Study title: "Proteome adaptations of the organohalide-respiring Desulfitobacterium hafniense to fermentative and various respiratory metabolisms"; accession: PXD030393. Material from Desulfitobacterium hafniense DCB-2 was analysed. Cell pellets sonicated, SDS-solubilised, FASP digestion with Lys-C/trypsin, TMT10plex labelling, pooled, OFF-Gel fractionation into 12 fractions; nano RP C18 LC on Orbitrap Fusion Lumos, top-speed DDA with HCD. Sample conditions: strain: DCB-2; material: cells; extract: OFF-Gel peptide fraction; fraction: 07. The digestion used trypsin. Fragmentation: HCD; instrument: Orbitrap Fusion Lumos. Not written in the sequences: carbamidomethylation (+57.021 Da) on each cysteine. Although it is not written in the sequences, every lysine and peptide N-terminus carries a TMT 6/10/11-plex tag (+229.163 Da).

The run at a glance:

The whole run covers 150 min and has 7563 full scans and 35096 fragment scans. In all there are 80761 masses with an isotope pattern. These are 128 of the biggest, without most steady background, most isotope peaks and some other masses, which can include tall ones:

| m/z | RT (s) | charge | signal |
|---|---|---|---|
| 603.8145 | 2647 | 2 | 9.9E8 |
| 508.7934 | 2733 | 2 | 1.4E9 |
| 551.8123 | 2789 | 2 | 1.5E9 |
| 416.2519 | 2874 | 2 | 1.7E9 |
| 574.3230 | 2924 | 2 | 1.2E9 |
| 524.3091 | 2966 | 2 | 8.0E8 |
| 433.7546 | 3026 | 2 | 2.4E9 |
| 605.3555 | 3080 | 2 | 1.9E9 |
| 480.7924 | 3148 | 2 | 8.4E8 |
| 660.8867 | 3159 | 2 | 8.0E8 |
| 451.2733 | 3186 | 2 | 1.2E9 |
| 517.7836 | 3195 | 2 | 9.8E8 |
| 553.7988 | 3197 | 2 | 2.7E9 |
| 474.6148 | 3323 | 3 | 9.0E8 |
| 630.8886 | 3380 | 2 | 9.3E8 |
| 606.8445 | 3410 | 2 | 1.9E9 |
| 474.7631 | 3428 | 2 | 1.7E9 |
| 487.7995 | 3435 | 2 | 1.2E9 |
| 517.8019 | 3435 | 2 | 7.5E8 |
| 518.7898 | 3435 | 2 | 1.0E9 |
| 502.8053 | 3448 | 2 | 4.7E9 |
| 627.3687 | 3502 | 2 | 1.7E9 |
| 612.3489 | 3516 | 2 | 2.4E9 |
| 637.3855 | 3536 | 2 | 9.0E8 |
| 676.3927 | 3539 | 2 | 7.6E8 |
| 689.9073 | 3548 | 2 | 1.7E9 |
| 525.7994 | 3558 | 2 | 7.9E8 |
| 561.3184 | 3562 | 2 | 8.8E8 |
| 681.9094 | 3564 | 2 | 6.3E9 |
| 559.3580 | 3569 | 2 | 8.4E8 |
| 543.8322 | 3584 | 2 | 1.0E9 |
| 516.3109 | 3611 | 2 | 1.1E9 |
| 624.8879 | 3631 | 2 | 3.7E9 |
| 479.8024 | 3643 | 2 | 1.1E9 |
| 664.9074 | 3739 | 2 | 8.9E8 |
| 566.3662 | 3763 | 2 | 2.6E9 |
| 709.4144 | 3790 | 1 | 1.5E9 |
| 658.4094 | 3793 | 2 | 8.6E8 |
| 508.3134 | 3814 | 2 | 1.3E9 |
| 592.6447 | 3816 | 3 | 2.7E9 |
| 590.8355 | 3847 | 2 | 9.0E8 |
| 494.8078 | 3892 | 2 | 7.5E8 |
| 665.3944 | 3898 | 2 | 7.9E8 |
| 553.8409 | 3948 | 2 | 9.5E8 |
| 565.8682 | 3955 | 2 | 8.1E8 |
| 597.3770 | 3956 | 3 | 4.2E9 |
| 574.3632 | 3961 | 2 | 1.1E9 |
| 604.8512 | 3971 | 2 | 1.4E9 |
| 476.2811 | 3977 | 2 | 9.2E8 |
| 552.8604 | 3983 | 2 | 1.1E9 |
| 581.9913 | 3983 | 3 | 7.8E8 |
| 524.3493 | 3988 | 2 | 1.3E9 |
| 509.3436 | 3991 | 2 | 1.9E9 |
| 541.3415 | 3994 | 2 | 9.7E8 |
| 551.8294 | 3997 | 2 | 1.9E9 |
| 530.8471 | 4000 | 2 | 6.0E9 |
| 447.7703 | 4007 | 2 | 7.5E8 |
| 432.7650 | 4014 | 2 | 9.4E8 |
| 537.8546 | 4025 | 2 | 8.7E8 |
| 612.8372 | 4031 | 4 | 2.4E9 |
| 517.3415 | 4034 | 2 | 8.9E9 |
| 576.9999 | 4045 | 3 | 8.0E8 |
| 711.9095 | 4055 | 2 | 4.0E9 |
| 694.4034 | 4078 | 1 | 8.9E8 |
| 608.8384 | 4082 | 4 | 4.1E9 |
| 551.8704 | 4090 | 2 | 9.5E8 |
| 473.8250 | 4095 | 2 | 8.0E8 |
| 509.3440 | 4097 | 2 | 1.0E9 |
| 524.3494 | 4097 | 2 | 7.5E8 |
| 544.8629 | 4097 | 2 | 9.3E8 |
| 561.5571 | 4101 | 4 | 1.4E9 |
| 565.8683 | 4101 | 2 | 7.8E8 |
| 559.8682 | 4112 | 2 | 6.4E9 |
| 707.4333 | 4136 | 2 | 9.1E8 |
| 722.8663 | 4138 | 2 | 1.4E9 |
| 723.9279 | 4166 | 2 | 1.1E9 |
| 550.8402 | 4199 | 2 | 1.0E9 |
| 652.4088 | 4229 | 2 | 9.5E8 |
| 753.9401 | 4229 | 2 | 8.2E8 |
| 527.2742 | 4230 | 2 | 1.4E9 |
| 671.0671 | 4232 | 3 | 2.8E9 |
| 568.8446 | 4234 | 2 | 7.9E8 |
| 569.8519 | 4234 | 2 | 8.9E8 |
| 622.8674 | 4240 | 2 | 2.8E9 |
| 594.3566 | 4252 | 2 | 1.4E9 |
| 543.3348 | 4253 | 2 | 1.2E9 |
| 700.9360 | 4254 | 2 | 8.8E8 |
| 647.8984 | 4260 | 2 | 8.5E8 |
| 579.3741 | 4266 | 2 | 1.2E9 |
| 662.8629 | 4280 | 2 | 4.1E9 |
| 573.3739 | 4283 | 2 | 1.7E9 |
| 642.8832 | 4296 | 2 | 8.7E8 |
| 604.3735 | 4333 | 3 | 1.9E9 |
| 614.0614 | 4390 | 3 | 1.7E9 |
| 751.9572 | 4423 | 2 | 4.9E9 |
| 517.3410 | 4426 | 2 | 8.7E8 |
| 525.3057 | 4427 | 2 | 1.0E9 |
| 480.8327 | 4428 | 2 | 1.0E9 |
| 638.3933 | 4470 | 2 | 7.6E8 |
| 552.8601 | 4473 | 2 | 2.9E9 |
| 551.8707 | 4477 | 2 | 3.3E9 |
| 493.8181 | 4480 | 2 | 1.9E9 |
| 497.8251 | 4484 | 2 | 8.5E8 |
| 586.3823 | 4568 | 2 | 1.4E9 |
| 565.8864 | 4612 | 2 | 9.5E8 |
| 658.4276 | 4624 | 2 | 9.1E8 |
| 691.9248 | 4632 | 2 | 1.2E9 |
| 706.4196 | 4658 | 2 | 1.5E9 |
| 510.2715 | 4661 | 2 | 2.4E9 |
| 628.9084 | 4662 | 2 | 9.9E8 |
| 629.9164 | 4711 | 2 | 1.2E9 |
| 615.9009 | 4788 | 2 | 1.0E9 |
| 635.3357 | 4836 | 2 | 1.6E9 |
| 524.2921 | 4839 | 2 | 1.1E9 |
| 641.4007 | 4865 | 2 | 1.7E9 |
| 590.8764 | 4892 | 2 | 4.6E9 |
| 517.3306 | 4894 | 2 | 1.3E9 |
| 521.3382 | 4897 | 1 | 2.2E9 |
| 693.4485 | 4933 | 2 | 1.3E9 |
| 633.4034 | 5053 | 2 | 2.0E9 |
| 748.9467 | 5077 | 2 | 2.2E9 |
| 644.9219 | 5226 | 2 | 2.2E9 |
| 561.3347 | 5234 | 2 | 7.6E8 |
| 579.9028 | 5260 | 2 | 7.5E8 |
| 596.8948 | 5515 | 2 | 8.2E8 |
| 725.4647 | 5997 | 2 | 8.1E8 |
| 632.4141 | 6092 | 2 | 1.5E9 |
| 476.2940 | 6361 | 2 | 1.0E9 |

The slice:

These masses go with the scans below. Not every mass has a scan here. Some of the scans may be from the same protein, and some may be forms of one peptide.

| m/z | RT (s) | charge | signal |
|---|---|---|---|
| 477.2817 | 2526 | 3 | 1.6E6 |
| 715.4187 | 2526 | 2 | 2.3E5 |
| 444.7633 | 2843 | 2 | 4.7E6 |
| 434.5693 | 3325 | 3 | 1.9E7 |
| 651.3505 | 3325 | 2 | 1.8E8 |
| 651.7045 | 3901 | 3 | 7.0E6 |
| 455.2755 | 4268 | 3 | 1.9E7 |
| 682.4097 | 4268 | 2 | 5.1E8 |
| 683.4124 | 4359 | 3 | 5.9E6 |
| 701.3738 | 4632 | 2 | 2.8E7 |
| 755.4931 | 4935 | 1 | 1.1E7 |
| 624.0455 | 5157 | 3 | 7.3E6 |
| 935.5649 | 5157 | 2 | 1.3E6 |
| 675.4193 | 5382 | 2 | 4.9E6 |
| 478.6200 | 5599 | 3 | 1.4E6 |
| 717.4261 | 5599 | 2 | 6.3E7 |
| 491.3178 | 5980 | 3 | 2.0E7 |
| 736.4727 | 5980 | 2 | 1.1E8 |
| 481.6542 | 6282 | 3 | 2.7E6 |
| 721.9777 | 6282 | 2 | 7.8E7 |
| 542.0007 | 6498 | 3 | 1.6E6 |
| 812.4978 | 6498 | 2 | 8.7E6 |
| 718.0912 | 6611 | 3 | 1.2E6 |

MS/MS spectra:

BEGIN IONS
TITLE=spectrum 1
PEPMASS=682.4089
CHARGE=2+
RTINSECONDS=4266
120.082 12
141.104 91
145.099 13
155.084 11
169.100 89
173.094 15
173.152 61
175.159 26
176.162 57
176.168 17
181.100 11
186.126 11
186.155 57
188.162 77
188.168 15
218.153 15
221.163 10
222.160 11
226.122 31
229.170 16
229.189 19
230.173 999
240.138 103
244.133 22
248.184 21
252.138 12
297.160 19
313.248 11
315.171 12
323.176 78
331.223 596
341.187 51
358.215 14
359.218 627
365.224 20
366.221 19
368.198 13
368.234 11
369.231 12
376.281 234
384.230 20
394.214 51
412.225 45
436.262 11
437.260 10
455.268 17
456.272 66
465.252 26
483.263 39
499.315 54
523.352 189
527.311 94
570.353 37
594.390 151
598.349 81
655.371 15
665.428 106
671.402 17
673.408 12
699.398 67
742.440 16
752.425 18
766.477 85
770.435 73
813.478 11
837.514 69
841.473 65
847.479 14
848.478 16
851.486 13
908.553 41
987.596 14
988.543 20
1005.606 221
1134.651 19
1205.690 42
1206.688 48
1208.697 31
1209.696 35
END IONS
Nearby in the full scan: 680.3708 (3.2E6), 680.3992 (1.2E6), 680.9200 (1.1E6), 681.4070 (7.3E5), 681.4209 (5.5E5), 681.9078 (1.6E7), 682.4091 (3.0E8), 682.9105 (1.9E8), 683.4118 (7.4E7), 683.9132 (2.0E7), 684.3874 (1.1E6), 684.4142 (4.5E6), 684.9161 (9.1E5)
What each peak is: 376.281 y1 +K; 523.352 y2 +F; 594.390 y3 +A; 665.428 y4 +A; 766.477 y5 +T; 837.514 y6 +A; 908.553 y7 +A; 1005.606 y8 +P; 359.218 b1 +E; 456.272 b2 +P; 527.311 b3 +A; 598.349 b4 +A; 699.398 b5 +T; 770.435 b6 +A; 841.473 b7 +A; 988.543 b8 +F; 987.596 y8-H2O; 752.425 b6-H2O; 331.223 a1; 499.315 a3; 570.353 a4; 671.402 a5; 742.440 a6; 813.478 a7; 673.408 parent-H2O(2+); 141.104 int PA-CO; 145.099 int AT-CO; 155.084 int AT-H2O; 169.100 int PA; 173.094 int AT; 226.122 int AAT-H2O; 240.138 int PAA; 244.133 int AAT; 315.171 int AATA; 341.187 int PAAT; 412.225 int PAATA; 483.263 int PAATAA; 120.082 immonium F; 230.173 whole tag
Peptide candidates:
1) EPAATAAFK: 99%
From: Extracellular ligand-binding receptor (Dhaf_4926, B8G0I4)

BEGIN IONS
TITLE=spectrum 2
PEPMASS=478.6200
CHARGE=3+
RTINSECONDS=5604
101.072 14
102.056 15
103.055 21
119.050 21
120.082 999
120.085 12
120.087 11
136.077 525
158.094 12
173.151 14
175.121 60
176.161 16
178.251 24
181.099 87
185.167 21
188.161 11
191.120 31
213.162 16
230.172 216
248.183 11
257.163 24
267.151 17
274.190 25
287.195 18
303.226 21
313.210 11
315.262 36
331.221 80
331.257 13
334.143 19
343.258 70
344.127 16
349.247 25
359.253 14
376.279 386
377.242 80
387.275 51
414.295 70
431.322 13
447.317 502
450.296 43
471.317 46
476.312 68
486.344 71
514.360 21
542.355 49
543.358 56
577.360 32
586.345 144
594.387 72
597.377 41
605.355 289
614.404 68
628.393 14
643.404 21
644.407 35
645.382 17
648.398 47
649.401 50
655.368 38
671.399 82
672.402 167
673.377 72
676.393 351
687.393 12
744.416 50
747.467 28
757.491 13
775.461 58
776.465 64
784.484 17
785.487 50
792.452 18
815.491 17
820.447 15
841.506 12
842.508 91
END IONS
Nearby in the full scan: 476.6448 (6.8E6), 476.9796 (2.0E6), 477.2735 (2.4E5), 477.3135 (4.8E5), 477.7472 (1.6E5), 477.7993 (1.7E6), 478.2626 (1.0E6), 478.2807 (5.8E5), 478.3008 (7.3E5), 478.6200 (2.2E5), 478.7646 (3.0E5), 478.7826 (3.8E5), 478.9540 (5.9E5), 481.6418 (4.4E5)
What each peak is: 175.121 y1 +R; 274.190 y2 +V; 387.275 y3 +I; 486.344 y4 +V; 614.404 y5 +Q; 343.258 b1 +L; 414.295 b2 +A; 471.317 b3 +G; 586.345 b4 +D; 673.377 b5 +S; 820.447 b6 +F; 158.094 y1-NH3; 257.163 y2-NH3; 597.377 y5-NH3; 655.368 b5-H2O; 315.262 a1; 645.382 a5; 792.452 a6; 101.072 immonium Q; 120.082 immonium F; 230.172 whole tag
Peptide candidates:
1) LAGDSFQVIVR: 99%
From: Methyl-accepting chemotaxis sensory transducer (Dhaf_0686, B8FVW4)

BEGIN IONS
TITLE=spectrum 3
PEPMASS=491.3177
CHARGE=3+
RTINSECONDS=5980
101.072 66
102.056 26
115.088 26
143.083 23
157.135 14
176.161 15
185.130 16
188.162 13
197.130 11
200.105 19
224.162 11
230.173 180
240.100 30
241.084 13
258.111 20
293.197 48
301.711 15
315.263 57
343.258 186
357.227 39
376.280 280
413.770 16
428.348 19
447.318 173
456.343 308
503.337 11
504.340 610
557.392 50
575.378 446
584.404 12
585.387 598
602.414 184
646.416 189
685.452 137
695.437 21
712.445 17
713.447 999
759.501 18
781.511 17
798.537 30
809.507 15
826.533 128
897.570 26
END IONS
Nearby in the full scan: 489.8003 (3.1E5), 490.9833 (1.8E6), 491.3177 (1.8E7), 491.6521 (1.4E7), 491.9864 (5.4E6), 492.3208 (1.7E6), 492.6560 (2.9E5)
What each peak is: 376.280 y1 +K; 447.318 y2 +A; 224.162 y2(2+); 504.340 y3 +G; 575.378 y4 +A; 646.416 y5 +A; 759.501 y6 +L; 343.258 b1 +I; 456.343 b2 +L; 585.387 b3 +E; 713.447 b4 +Q; 826.533 b5 +L; 897.570 b6 +A; 695.437 b4-H2O; 809.507 b5-NH3; 315.263 a1; 428.348 a2; 557.392 a3; 685.452 a4; 798.537 a5; 115.088 int AA-CO; 143.083 int AA; 157.135 int LA-CO; 185.130 int LA; 200.105 int AAG; 240.100 int EQ-H2O; 258.111 int EQ; 101.072 immonium Q; 102.056 immonium E; 230.173 whole tag
Peptide candidates:
1) ILEQLAAGAK: 99%
From: Methyl-accepting chemotaxis sensory transducer (Dhaf_0686, B8FVW4)

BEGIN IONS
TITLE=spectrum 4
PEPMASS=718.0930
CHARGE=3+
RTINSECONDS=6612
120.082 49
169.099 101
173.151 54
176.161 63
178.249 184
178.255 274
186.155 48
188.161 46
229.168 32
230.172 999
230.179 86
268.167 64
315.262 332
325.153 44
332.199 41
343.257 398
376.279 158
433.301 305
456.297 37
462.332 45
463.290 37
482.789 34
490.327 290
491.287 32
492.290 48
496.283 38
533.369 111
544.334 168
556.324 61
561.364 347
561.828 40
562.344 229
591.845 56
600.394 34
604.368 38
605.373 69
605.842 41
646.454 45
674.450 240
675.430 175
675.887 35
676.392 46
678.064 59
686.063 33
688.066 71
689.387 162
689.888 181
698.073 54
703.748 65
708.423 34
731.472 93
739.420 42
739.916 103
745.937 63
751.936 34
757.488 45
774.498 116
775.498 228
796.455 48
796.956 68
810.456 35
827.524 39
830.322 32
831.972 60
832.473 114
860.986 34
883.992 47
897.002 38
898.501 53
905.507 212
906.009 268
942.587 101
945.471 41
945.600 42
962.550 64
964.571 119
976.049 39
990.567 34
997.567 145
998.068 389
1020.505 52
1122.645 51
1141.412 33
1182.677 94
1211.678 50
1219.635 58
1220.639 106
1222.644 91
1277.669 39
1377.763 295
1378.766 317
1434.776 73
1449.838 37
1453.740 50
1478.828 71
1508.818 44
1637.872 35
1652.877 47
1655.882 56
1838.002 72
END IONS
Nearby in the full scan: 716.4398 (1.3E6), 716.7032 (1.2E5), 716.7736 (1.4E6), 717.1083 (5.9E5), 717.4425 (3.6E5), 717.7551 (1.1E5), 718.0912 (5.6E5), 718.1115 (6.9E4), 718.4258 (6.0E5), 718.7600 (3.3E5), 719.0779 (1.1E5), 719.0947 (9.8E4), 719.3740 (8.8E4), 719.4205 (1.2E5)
What each peak is: none made
Peptide candidates: none found

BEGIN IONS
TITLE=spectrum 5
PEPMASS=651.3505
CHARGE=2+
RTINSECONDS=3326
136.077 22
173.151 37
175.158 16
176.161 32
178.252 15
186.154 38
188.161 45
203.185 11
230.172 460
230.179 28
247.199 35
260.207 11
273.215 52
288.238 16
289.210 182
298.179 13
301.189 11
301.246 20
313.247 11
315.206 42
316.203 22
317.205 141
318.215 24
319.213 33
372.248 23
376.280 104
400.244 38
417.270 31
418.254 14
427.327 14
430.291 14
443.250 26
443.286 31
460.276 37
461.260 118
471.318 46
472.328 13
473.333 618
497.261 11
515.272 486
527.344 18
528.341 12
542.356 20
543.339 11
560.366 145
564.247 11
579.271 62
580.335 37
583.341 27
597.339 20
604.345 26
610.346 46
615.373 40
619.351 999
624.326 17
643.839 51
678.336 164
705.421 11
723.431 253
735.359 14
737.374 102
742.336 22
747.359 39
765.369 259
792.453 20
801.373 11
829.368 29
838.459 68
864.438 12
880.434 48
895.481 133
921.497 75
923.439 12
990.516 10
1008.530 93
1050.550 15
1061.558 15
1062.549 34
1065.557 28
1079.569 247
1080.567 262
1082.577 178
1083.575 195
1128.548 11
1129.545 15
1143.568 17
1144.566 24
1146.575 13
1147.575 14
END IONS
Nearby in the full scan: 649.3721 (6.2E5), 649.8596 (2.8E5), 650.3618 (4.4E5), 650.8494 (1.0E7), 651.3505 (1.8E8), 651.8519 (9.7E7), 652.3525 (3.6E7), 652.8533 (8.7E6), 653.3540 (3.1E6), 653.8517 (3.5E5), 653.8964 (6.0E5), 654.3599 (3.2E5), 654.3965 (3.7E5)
What each peak is: 376.280 y1 +K; 473.333 y2 +P; 560.366 y3 +S; 723.431 y4 +Y; 838.459 y5 +D; 317.205 b1 +S; 579.271 b3 +M(ox)D; 742.336 b4 +Y; 829.368 b5 +S; 542.356 y3-H2O; 543.339 y3-NH3; 705.421 y4-H2O; 921.497 y6-CH4SO; 400.244 b2-CH4SO; 515.272 b3-CH4SO; 678.336 b4-CH4SO; 765.369 b5-CH4SO; 289.210 a1; 801.373 a5; 619.351 parent-CH4SO(2+); 136.077 immonium Y; 230.172 whole tag
Peptide candidates:
1) SM(ox)DYSPK: 99%
From: Extracellular ligand-binding receptor (Dhaf_4926, B8G0I4)

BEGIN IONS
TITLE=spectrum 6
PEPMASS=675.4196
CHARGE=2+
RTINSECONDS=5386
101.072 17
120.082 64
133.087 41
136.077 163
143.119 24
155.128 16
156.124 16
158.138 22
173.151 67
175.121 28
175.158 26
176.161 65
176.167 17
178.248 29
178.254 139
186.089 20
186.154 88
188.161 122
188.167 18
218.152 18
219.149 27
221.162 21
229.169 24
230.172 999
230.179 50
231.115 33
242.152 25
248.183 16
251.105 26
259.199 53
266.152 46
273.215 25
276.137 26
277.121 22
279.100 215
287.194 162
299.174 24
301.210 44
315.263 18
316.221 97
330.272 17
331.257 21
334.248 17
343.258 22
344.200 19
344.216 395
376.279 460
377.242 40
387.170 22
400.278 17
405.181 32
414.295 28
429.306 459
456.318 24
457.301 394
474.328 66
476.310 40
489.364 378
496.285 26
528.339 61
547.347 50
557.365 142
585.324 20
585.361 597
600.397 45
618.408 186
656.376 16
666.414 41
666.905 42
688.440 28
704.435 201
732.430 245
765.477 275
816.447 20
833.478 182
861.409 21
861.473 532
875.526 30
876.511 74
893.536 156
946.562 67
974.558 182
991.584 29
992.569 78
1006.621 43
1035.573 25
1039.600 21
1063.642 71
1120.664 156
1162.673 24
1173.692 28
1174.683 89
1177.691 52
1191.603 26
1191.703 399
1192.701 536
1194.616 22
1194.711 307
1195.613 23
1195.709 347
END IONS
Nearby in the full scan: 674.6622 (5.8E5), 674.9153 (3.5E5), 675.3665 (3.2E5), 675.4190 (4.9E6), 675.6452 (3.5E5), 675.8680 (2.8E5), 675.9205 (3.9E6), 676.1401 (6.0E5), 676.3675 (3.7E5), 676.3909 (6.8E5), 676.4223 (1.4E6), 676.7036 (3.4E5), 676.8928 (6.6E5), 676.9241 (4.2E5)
What each peak is: 376.279 y1 +K; 489.364 y2 +L; 618.408 y3 +E; 765.477 y4 +F; 893.536 y5 +Q; 1006.621 y6 +I; 1063.642 y7 +G; 287.194 b1 +G; 344.216 b2 +G; 457.301 b3 +I; 585.361 b4 +Q; 732.430 b5 +F; 861.473 b6 +E; 974.558 b7 +L; 600.397 y3-H2O; 875.526 y5-H2O; 876.511 y5-NH3; 259.199 a1; 316.221 a2; 429.306 a3; 557.365 a4; 704.435 a5; 833.478 a6; 946.562 a7; 666.414 parent-H2O(2+); 666.905 parent-NH3(2+); 242.152 int IQ; 276.137 int QF; 277.121 int FE; 299.174 int GIQ; 387.170 int QFE-H2O; 405.181 int QFE; 101.072 immonium Q; 120.082 immonium F; 230.172 whole tag
Peptide candidates:
1) GGIQFELK: 99%
From: Extracellular ligand-binding receptor (Dhaf_4926, B8G0I4)

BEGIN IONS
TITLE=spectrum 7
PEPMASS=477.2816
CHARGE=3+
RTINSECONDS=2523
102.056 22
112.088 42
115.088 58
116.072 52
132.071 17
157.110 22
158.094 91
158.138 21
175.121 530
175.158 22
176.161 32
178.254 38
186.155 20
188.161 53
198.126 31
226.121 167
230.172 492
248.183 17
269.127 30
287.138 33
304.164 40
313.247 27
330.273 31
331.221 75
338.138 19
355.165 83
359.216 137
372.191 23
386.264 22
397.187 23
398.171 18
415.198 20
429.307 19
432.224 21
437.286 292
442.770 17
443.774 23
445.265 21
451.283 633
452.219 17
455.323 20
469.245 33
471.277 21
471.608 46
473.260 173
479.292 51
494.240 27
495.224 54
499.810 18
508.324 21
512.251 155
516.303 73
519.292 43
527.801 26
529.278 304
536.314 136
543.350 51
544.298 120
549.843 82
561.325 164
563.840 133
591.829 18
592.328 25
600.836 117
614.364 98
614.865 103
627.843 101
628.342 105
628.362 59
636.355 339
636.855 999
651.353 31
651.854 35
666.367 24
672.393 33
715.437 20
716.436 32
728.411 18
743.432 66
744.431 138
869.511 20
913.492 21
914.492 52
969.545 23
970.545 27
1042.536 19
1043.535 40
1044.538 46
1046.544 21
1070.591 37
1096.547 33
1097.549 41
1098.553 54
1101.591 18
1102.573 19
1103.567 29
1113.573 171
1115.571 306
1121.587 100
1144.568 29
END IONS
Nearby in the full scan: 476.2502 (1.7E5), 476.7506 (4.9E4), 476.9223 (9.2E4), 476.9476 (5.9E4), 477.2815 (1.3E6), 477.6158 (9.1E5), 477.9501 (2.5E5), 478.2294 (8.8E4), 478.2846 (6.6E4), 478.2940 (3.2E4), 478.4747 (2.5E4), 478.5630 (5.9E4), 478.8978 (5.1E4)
What each peak is: 175.121 y1 +R; 304.164 y2 +E; 432.224 y3 +Q; 529.278 y4 +P; 443.774 y5(2+) +K; 479.292 y6(2+) +A; 536.314 y7(2+) +N; 359.216 b1 +E; 473.260 b2 +N; 544.298 b3 +A; 451.283 b4(2+) +K; 499.810 b5(2+) +P; 563.840 b6(2+) +Q; 628.362 b7(2+) +E; 157.110 y1-H2O; 158.094 y1-NH3; 287.138 y2-NH3; 415.198 y3-NH3; 512.251 y4-NH3; 869.511 y5-NH3; 527.801 y7-NH3(2+); 442.770 b4-NH3(2+); 331.221 a1; 445.265 a2; 516.303 a3; 471.277 parent-H2O(3+); 471.608 parent-NH3(3+); 355.165 int PQE; 543.350 int NAK; 102.056 immonium E; 112.088 immonium R-NH3; 230.172 whole tag
Peptide candidates:
1) ENAKPQER: 99%
From: Nitrite and sulphite reductase 4Fe-4S region (Dhaf_3024, B8FZY6)

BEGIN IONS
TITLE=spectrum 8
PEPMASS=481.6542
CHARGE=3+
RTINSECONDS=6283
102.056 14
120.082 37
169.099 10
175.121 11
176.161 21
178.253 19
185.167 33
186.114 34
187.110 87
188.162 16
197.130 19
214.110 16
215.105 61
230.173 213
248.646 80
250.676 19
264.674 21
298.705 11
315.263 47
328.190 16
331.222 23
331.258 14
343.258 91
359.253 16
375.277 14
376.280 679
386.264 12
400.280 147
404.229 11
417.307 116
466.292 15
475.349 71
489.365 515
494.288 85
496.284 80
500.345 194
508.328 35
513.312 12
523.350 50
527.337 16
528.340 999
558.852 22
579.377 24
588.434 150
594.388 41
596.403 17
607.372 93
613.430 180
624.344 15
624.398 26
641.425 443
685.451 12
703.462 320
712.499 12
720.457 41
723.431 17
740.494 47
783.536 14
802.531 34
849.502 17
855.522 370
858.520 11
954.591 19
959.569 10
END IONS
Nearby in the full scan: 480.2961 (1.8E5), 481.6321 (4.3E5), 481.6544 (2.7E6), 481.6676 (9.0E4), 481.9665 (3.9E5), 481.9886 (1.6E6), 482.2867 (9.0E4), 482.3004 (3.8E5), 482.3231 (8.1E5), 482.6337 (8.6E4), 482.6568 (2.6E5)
What each peak is: 376.280 y1 +K; 489.365 y2 +I; 588.434 y3 +V; 703.462 y4 +D; 802.531 y5 +V; 343.258 b1 +I; 400.280 b2 +G; 528.340 b3 +Q; 641.425 b4 +I; 740.494 b5 +V; 855.522 b6 +D; 954.591 b7 +V; 359.253 y1-NH3; 685.451 y4-H2O; 624.398 b4-NH3; 315.263 a1; 500.345 a3; 613.430 a4; 712.499 a5; 187.110 int VD-CO; 215.105 int VD; 328.190 int IVD; 230.173 whole tag
Peptide candidates:
1) IGQIVDVIK: 99%
From: Methyl-accepting chemotaxis sensory transducer (Dhaf_0686, B8FVW4)

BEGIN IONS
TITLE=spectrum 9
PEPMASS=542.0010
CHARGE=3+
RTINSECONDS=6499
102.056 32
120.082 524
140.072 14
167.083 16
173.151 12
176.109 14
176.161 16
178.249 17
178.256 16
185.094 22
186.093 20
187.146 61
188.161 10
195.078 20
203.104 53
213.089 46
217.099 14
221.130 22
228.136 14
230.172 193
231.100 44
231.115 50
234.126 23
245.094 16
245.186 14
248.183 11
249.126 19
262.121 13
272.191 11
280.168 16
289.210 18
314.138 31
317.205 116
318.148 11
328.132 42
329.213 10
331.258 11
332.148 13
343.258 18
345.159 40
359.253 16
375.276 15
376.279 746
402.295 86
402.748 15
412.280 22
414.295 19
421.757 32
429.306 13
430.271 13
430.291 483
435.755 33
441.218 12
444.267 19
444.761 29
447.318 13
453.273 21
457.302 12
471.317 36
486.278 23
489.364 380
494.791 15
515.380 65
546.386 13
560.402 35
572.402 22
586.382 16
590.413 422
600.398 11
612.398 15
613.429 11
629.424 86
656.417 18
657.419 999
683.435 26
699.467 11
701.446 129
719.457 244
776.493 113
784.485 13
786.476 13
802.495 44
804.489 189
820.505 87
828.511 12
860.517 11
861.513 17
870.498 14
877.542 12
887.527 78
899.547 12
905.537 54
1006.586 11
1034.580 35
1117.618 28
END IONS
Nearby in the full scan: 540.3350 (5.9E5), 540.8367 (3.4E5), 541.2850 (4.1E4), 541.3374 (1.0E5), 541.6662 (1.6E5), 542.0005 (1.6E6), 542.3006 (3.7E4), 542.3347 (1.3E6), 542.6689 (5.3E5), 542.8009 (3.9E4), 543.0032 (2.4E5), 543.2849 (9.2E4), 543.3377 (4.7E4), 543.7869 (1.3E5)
What each peak is: 376.279 y1 +K; 489.364 y2 +L; 245.186 y2(2+); 590.413 y3 +T; 719.457 y4 +E; 820.505 y5 +T; 317.205 b1 +S; 430.291 b2 +L; 657.419 b4 +LN; 804.489 b5 +F; 905.537 b6 +T; 1034.580 b7 +E; 359.253 y1-NH3; 572.402 y3-H2O; 701.446 y4-H2O; 802.495 y5-H2O; 412.280 b2-H2O; 786.476 b5-H2O; 887.527 b6-H2O; 1117.618 b8-H2O; 289.210 a1; 402.295 a2; 515.380 a3; 629.424 a4; 776.493 a5; 877.542 a6; 1006.586 a7; 203.104 int TE-CO; 213.089 int TE-H2O; 221.130 int FT-CO; 228.136 int LN; 231.100 int TE; 231.115 int FT-H2O; 234.126 int NF-CO; 249.126 int FT; 262.121 int NF; 314.138 int TET-H2O; 332.148 int TET; 102.056 immonium E; 120.082 immonium F; 230.172 whole tag
Peptide candidates:
1) SLLNFTETLK: 99%
From: Dihydropteroate synthase DHPS (Dhaf_3883, B8FSB1)

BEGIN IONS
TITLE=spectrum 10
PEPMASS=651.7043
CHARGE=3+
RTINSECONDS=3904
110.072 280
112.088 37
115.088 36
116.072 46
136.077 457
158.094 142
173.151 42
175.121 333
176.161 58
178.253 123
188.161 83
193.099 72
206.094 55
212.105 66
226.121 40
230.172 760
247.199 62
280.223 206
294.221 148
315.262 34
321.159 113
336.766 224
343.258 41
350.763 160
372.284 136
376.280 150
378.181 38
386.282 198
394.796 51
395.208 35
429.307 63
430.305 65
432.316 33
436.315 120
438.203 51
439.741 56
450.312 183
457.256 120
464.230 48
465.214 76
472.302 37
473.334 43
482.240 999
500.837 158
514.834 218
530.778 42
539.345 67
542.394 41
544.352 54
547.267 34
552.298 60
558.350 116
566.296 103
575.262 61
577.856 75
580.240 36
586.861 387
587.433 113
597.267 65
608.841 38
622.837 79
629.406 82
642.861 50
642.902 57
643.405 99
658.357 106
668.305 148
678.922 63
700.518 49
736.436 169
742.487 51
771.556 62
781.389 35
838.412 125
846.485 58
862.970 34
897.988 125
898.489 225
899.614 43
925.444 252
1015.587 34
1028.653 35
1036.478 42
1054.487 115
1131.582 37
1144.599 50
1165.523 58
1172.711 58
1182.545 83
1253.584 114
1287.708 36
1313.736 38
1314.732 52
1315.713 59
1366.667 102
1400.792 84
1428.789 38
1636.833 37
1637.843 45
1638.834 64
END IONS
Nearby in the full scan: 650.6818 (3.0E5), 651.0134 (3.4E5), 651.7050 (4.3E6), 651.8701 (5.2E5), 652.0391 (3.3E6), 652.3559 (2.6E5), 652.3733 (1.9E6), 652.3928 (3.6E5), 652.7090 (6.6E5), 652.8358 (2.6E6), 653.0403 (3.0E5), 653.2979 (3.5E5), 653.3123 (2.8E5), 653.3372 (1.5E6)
What each peak is: 175.121 y1 +R; 395.208 y3 +GY; 482.240 y4 +S; 597.267 y5 +D; 668.305 y6 +A; 781.389 y7 +I; 838.412 y8 +G; 925.444 y9 +S; 1054.487 y10 +E; 1182.545 y11 +Q; 1253.584 y12 +A; 1366.667 y13 +L; 587.433 b1 +K; 294.221 b1(2+); 700.518 b2 +L; 350.763 b2(2+); 771.556 b3 +A; 386.282 b3(2+); 899.614 b4 +Q; 450.312 b4(2+); 1028.653 b5 +E; 514.834 b5(2+); 558.350 b6(2+) +S; 1172.711 b7 +G; 586.861 b7(2+); 643.405 b8(2+) +I; 678.922 b9(2+) +A; 736.436 b10(2+) +D; 158.094 y1-NH3; 321.159 y2-NH3; 378.181 y3-NH3; 464.230 y4-H2O; 465.214 y4-NH3; 580.240 y5-NH3; 1036.478 y10-H2O; 1165.523 y11-NH3; 577.856 b7-H2O(2+); 112.088 immonium R-NH3; 136.077 immonium Y; 230.172 whole tag
Peptide candidates:
1) KLAQESGIADSGYR: 99%
From: Histidine triad (HIT) protein (Dhaf_4293, B8FUM8)

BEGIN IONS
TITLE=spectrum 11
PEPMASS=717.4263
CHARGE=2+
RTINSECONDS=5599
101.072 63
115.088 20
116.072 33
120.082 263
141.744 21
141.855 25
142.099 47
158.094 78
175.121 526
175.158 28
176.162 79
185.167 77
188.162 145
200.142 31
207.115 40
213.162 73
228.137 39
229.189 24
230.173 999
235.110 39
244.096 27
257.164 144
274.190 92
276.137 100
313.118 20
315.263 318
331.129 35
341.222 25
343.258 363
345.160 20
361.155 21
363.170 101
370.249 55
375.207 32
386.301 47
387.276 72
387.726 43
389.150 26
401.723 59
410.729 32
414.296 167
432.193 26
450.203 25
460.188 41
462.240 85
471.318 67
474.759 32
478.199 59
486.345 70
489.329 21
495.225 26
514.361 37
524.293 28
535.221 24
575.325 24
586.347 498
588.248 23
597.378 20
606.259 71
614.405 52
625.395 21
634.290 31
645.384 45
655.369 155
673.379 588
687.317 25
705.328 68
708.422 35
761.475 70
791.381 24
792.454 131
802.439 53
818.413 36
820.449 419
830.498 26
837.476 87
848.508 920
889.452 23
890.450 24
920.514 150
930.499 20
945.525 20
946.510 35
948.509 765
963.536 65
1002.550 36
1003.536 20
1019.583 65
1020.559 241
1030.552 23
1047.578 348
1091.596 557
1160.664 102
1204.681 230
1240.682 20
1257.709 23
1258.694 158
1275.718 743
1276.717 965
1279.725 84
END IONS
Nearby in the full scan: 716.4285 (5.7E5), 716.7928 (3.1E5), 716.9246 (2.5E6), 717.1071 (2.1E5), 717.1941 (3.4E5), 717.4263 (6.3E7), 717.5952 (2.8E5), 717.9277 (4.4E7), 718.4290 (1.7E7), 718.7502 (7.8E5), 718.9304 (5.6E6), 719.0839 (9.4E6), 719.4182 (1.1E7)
The same neutral mass as scan 2, at another charge and at about the same time. The peaks in common include scan 2's b4, b5, b6, y1, y2, y3, y4 and y5.
What each peak is: 175.121 y1 +R; 274.190 y2 +V; 387.276 y3 +I; 486.345 y4 +V; 614.405 y5 +Q; 761.475 y6 +F; 848.508 y7 +S; 963.536 y8 +D; 1020.559 y9 +G; 1091.596 y10 +A; 343.258 b1 +L; 414.296 b2 +A; 471.318 b3 +G; 586.347 b4 +D; 673.379 b5 +S; 820.449 b6 +F; 948.509 b7 +Q; 1047.578 b8 +V; 1160.664 b9 +I; 158.094 y1-NH3; 257.164 y2-NH3; 370.249 y3-NH3; 597.378 y5-NH3; 830.498 y7-H2O; 945.525 y8-H2O; 946.510 y8-NH3; 1002.550 y9-H2O; 1003.536 y9-NH3; 655.369 b5-H2O; 802.439 b6-H2O; 930.499 b7-H2O; 1030.552 b8-NH3; 315.263 a1; 386.301 a2; 645.384 a5; 792.454 a6; 920.514 a7; 1019.583 a8; 708.422 parent-H2O(2+); 185.167 int VI-CO; 200.142 int QV-CO; 207.115 int SF-CO; 213.162 int VI; 228.137 int QV; 235.110 int SF; 244.096 int AGD; 276.137 int FQ; 331.129 int AGDS; 341.222 int QVI; 345.160 int SFQ-H2O; 363.170 int SFQ; 375.207 int FQV; 462.240 int SFQV; 478.199 int DSFQ; 101.072 immonium Q; 120.082 immonium F; 230.173 whole tag
Peptide candidates:
1) LAGDSFQVIVR: 99%
From: Methyl-accepting chemotaxis sensory transducer (Dhaf_0686, B8FVW4)

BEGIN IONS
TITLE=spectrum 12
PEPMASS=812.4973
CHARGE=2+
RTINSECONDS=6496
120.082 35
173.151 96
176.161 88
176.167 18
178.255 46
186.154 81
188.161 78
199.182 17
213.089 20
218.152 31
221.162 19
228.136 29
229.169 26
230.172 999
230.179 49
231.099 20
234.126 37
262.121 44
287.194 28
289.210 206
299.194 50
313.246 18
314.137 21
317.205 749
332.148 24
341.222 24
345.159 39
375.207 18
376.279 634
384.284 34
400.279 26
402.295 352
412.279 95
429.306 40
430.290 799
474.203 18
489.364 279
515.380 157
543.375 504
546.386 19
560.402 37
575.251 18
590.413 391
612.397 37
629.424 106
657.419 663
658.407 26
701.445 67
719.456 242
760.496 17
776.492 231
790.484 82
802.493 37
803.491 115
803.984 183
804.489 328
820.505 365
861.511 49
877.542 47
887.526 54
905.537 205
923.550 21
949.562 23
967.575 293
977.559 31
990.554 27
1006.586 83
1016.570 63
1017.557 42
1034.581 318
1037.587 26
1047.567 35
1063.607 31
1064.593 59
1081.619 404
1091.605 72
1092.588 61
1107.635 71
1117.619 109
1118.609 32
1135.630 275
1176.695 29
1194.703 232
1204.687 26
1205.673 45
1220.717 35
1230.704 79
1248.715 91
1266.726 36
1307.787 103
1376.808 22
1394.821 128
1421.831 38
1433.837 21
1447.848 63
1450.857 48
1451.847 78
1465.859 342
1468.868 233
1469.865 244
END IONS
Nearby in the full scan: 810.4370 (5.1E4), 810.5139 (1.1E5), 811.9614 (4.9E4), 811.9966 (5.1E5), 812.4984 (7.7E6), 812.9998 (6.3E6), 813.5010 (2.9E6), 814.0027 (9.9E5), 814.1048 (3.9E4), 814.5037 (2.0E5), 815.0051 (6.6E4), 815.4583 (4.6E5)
Same neutral mass as scan 9, at another charge and at about the same time. Shared peaks include that scan's b5, b6, b7, y1, y2, y3, y4 and y5.
What each peak is: 376.279 y1 +K; 489.364 y2 +L; 590.413 y3 +T; 719.456 y4 +E; 820.505 y5 +T; 967.575 y6 +F; 1081.619 y7 +N; 1194.703 y8 +L; 1307.787 y9 +L; 317.205 b1 +S; 430.290 b2 +L; 543.375 b3 +L; 657.419 b4 +N; 804.489 b5 +F; 905.537 b6 +T; 1034.581 b7 +E; 1135.630 b8 +T; 1248.715 b9 +L; 701.445 y4-H2O; 802.493 y5-H2O; 949.562 y6-H2O; 1063.607 y7-H2O; 1064.593 y7-NH3; 1176.695 y8-H2O; 412.279 b2-H2O; 887.526 b6-H2O; 1016.570 b7-H2O; 1017.557 b7-NH3; 1117.619 b8-H2O; 1118.609 b8-NH3; 1230.704 b9-H2O; 289.210 a1; 402.295 a2; 515.380 a3; 629.424 a4; 776.492 a5; 877.542 a6; 1006.586 a7; 1107.635 a8; 1220.717 a9; 803.491 parent-H2O(2+); 803.984 parent-NH3(2+); 213.089 int TE-H2O; 228.136 int LN; 231.099 int TE; 234.126 int NF-CO; 262.121 int NF; 314.137 int TET-H2O; 332.148 int TET; 341.222 int LLN; 375.207 int LNF; 120.082 immonium F; 230.172 whole tag
Peptide candidates:
1) SLLNFTETLK: 99%
From: Dihydropteroate synthase DHPS (Dhaf_3883, B8FSB1)

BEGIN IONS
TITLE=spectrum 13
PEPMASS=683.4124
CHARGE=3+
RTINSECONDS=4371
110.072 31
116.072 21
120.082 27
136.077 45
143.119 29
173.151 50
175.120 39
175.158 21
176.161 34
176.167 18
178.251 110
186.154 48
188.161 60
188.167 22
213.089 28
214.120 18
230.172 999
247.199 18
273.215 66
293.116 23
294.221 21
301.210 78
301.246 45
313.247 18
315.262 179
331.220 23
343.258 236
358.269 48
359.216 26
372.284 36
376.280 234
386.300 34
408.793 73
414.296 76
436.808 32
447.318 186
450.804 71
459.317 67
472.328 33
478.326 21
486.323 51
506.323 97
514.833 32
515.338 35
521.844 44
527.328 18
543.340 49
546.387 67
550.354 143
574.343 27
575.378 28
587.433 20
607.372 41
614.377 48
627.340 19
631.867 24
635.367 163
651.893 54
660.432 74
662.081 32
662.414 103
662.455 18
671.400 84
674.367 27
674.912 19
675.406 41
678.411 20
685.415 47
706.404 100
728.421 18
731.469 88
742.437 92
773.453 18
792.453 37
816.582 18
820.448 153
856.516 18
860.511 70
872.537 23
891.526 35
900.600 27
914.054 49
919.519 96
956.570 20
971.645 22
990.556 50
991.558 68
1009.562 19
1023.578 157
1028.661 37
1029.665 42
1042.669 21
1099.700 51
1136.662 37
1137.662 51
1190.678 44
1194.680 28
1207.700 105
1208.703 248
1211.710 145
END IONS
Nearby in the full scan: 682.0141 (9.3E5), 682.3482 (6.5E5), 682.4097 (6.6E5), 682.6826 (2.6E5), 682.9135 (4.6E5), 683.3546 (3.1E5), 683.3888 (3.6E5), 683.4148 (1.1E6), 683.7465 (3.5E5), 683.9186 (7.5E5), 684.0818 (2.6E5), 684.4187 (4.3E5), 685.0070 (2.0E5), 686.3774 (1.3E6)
What each peak is: 376.280 y1 +K; 587.433 b1 +K; 294.221 b1(2+); 900.600 b4 +AIE; 450.804 b4(2+); 971.645 b5 +A; 486.323 b5(2+); 1042.669 b6 +A; 521.844 b6(2+); 1099.700 b7 +G; 550.354 b7(2+); 358.269 y1-H2O; 459.317 y2-CH4SO; 574.343 y3-CH4SO; 671.400 y4-CH4SO; 662.081 parent-CH4SO(3+); 230.172 whole tag
Peptide candidates:
1) KAIEAAGITPDM(ox)K: 90%
From: Extracellular ligand-binding receptor (Dhaf_4926, B8G0I4)

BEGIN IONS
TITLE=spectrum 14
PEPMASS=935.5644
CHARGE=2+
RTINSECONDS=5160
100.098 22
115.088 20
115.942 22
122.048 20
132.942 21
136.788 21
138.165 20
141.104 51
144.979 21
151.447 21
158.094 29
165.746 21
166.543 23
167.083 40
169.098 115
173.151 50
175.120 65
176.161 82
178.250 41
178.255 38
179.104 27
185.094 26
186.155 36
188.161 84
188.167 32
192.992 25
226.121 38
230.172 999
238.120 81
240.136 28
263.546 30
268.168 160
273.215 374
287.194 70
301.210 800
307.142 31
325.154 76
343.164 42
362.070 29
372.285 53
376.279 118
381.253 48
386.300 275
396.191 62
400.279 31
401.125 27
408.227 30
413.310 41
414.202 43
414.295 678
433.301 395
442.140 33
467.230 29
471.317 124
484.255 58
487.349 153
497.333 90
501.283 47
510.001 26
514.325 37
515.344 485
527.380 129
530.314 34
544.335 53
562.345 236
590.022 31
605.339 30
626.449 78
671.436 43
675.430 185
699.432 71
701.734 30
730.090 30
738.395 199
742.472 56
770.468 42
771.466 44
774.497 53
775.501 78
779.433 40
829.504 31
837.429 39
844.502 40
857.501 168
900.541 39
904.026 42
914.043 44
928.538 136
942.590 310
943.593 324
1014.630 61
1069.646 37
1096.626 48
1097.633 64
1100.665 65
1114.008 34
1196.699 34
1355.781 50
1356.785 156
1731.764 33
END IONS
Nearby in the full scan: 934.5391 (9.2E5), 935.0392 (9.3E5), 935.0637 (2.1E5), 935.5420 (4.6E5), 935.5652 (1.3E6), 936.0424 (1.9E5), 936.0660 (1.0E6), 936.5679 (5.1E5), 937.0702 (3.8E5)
What each peak is: 376.279 y1 +K; 433.301 y2 +G; 562.345 y3 +E; 675.430 y4 +I; 774.497 y5 +V; 942.590 y7 +PA; 1100.665 y9 +SA; 1355.781 y12 +PSA; 301.210 b1 +A; 414.295 b2 +L; 515.344 b3 +T; 699.432 b5 +PS; 770.468 b6 +A; 857.501 b7 +S; 928.538 b8 +A; 1096.626 b10 +PA; 544.335 y3-H2O; 497.333 b3-H2O; 273.215 a1; 386.300 a2; 487.349 a3; 671.436 a5; 742.472 a6; 829.504 a7; 900.541 a8; 141.104 int AP-CO; 167.083 int PS-H2O; 169.098 int AP; 185.094 int PS; 240.136 int APA; 268.168 int PAV; 343.164 int PSAS; 381.253 int PAVI; 414.202 int PSASA; 230.172 whole tag; 943.593 y7 isotope; 1097.633 b10 isotope
Peptide candidates:
1) ALTPSASAPAVIEGK: 99%
From: Extracellular ligand-binding receptor (Dhaf_4926, B8G0I4)

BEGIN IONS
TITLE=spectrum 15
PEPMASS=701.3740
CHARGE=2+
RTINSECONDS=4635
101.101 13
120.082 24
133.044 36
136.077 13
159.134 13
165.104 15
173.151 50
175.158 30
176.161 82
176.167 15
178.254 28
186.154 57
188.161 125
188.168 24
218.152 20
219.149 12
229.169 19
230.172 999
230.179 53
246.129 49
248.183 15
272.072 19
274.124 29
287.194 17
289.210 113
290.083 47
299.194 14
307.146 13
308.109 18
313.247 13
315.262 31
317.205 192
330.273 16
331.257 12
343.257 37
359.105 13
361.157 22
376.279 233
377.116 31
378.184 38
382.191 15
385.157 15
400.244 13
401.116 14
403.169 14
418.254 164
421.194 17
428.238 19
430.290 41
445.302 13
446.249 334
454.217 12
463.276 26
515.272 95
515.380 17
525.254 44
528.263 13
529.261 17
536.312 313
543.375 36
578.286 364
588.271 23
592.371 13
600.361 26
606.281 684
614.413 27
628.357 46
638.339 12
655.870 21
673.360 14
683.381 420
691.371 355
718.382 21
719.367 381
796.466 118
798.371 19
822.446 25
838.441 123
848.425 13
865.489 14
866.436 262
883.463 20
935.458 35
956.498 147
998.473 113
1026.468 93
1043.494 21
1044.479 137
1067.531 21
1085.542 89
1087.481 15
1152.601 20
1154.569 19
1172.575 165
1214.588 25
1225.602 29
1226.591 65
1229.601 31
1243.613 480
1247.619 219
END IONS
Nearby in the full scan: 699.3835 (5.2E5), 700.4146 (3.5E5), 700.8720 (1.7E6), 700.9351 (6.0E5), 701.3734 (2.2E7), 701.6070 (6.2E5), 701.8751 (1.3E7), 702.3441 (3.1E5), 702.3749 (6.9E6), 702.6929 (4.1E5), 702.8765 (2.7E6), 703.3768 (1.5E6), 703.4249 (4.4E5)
What each peak is: 376.279 y1 +K; 536.312 y2 +C; 683.381 y3 +F; 796.466 y4 +I; 956.498 y5 +C; 1085.542 y6 +E; 317.205 b1 +S; 446.249 b2 +E; 606.281 b3 +C; 719.367 b4 +I; 866.436 b5 +F; 1026.468 b6 +C; 1067.531 y6-H2O; 428.238 b2-H2O; 588.271 b3-H2O; 848.425 b5-H2O; 289.210 a1; 418.254 a2; 578.286 a3; 691.371 a4; 838.441 a5; 998.473 a6; 246.129 int CI-CO; 272.072 int EC-H2O; 274.124 int CI; 290.083 int EC; 308.109 int FC; 385.157 int ECI-H2O; 403.169 int ECI; 421.194 int CIF; 120.082 immonium F; 133.044 immonium C(cam); 230.172 whole tag
Peptide candidates:
1) SECIFCK: 99%
From: Histidine triad (HIT) protein (Dhaf_4293, B8FUM8)

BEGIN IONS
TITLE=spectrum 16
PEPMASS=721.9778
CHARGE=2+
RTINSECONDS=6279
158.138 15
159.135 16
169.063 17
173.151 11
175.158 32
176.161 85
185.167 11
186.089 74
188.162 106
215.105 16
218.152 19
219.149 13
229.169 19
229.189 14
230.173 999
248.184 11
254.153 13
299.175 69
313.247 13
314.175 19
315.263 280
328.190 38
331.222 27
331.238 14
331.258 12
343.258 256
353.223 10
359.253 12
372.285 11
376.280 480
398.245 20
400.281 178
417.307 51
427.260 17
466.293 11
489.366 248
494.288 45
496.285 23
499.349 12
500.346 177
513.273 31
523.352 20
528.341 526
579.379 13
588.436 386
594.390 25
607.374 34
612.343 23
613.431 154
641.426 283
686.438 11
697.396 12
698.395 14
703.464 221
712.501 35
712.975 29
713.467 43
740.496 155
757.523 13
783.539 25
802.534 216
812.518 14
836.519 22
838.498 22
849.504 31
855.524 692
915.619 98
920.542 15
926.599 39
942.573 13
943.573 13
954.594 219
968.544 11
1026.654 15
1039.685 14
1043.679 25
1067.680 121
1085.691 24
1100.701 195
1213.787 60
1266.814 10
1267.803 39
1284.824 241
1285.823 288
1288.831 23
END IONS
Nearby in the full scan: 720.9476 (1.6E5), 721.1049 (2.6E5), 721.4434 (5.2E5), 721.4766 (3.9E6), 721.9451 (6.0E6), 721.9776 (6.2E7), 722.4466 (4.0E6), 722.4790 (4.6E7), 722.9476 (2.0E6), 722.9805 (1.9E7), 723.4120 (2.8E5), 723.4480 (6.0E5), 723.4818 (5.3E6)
Same neutral mass as scan 8, at another charge and at about the same time. The peaks in common include that scan's b5, b6, b7, y1, y2, y3, y4 and y5.
What each peak is: 376.280 y1 +K; 489.366 y2 +I; 588.436 y3 +V; 703.464 y4 +D; 802.534 y5 +V; 915.619 y6 +I; 1043.679 y7 +Q; 1100.701 y8 +G; 343.258 b1 +I; 400.281 b2 +G; 528.341 b3 +Q; 641.426 b4 +I; 740.496 b5 +V; 855.524 b6 +D; 954.594 b7 +V; 1067.680 b8 +I; 359.253 y1-NH3; 686.438 y4-NH3; 1026.654 y7-NH3; 838.498 b6-NH3; 315.263 a1; 372.285 a2; 500.346 a3; 613.431 a4; 712.501 a5; 926.599 a7; 1039.685 a8; 712.975 parent-H2O(2+); 713.467 parent-NH3(2+); 186.089 int GQ; 215.105 int VD; 299.175 int GQI; 314.175 int VDV; 328.190 int IVD; 398.245 int GQIV; 427.260 int IVDV; 230.173 whole tag
Peptide candidates:
1) IGQIVDVIK: 99%
From: Methyl-accepting chemotaxis sensory transducer (Dhaf_0686, B8FVW4)

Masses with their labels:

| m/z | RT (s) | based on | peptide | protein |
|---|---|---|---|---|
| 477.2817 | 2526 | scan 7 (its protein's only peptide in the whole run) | ENAKPQER | Nitrite and sulphite reductase 4Fe-4S region (B8FZY6) (rests on one peptide) |
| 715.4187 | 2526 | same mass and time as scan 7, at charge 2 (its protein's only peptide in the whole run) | ENAKPQER | Nitrite and sulphite reductase 4Fe-4S region (B8FZY6) (rests on one peptide) |
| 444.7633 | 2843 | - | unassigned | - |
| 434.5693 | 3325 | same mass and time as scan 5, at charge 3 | SM(ox)DYSPK | Extracellular ligand-binding receptor (B8G0I4) |
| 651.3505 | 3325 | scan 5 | SM(ox)DYSPK | Extracellular ligand-binding receptor (B8G0I4) |
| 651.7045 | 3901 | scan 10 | KLAQESGIADSGYR | Histidine triad (HIT) protein (B8FUM8) |
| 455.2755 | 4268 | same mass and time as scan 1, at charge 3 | EPAATAAFK | Extracellular ligand-binding receptor (B8G0I4) |
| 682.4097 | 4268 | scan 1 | EPAATAAFK | Extracellular ligand-binding receptor (B8G0I4) |
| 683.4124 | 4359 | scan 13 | KAIEAAGITPDM(ox)K | Extracellular ligand-binding receptor (B8G0I4) |
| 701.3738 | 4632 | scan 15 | SECIFCK | Histidine triad (HIT) protein (B8FUM8) |
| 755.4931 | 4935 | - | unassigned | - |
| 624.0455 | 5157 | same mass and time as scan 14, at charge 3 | ALTPSASAPAVIEGK | Extracellular ligand-binding receptor (B8G0I4) |
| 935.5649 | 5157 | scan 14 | ALTPSASAPAVIEGK | Extracellular ligand-binding receptor (B8G0I4) |
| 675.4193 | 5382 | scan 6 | GGIQFELK | Extracellular ligand-binding receptor (B8G0I4) |
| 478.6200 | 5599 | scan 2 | LAGDSFQVIVR | Methyl-accepting chemotaxis sensory transducer (B8FVW4) |
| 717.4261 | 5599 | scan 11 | LAGDSFQVIVR | Methyl-accepting chemotaxis sensory transducer (B8FVW4) |
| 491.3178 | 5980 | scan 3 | ILEQLAAGAK | Methyl-accepting chemotaxis sensory transducer (B8FVW4) |
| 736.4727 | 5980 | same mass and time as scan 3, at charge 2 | ILEQLAAGAK | Methyl-accepting chemotaxis sensory transducer (B8FVW4) |
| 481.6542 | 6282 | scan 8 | IGQIVDVIK | Methyl-accepting chemotaxis sensory transducer (B8FVW4) |
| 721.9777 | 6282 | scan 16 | IGQIVDVIK | Methyl-accepting chemotaxis sensory transducer (B8FVW4) |
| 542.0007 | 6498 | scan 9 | SLLNFTETLK | Dihydropteroate synthase DHPS (B8FSB1) |
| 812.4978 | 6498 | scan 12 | SLLNFTETLK | Dihydropteroate synthase DHPS (B8FSB1) |
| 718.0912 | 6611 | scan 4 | unassigned | - |

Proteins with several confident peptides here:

- Scans 1, 5, 6, 13 and 14: 5 peptides of Extracellular ligand-binding receptor (Dhaf_4926, B8G0I4). These scans cover residues 40-48, 81-88, 137-151, 257-263 and 333-345 of its 396 residues.
- Scans 2, 3, 8, 11 and 16: 3 peptides of Methyl-accepting chemotaxis sensory transducer (Dhaf_0686, B8FVW4). These scans cover residues 153-162, 241-249 and 331-341 of its 425 residues.
- Scans 10 and 15: 2 peptides of Histidine triad (HIT) protein (Dhaf_4293, B8FUM8). These scans cover residues 2-8 and 70-83 of its 114 residues.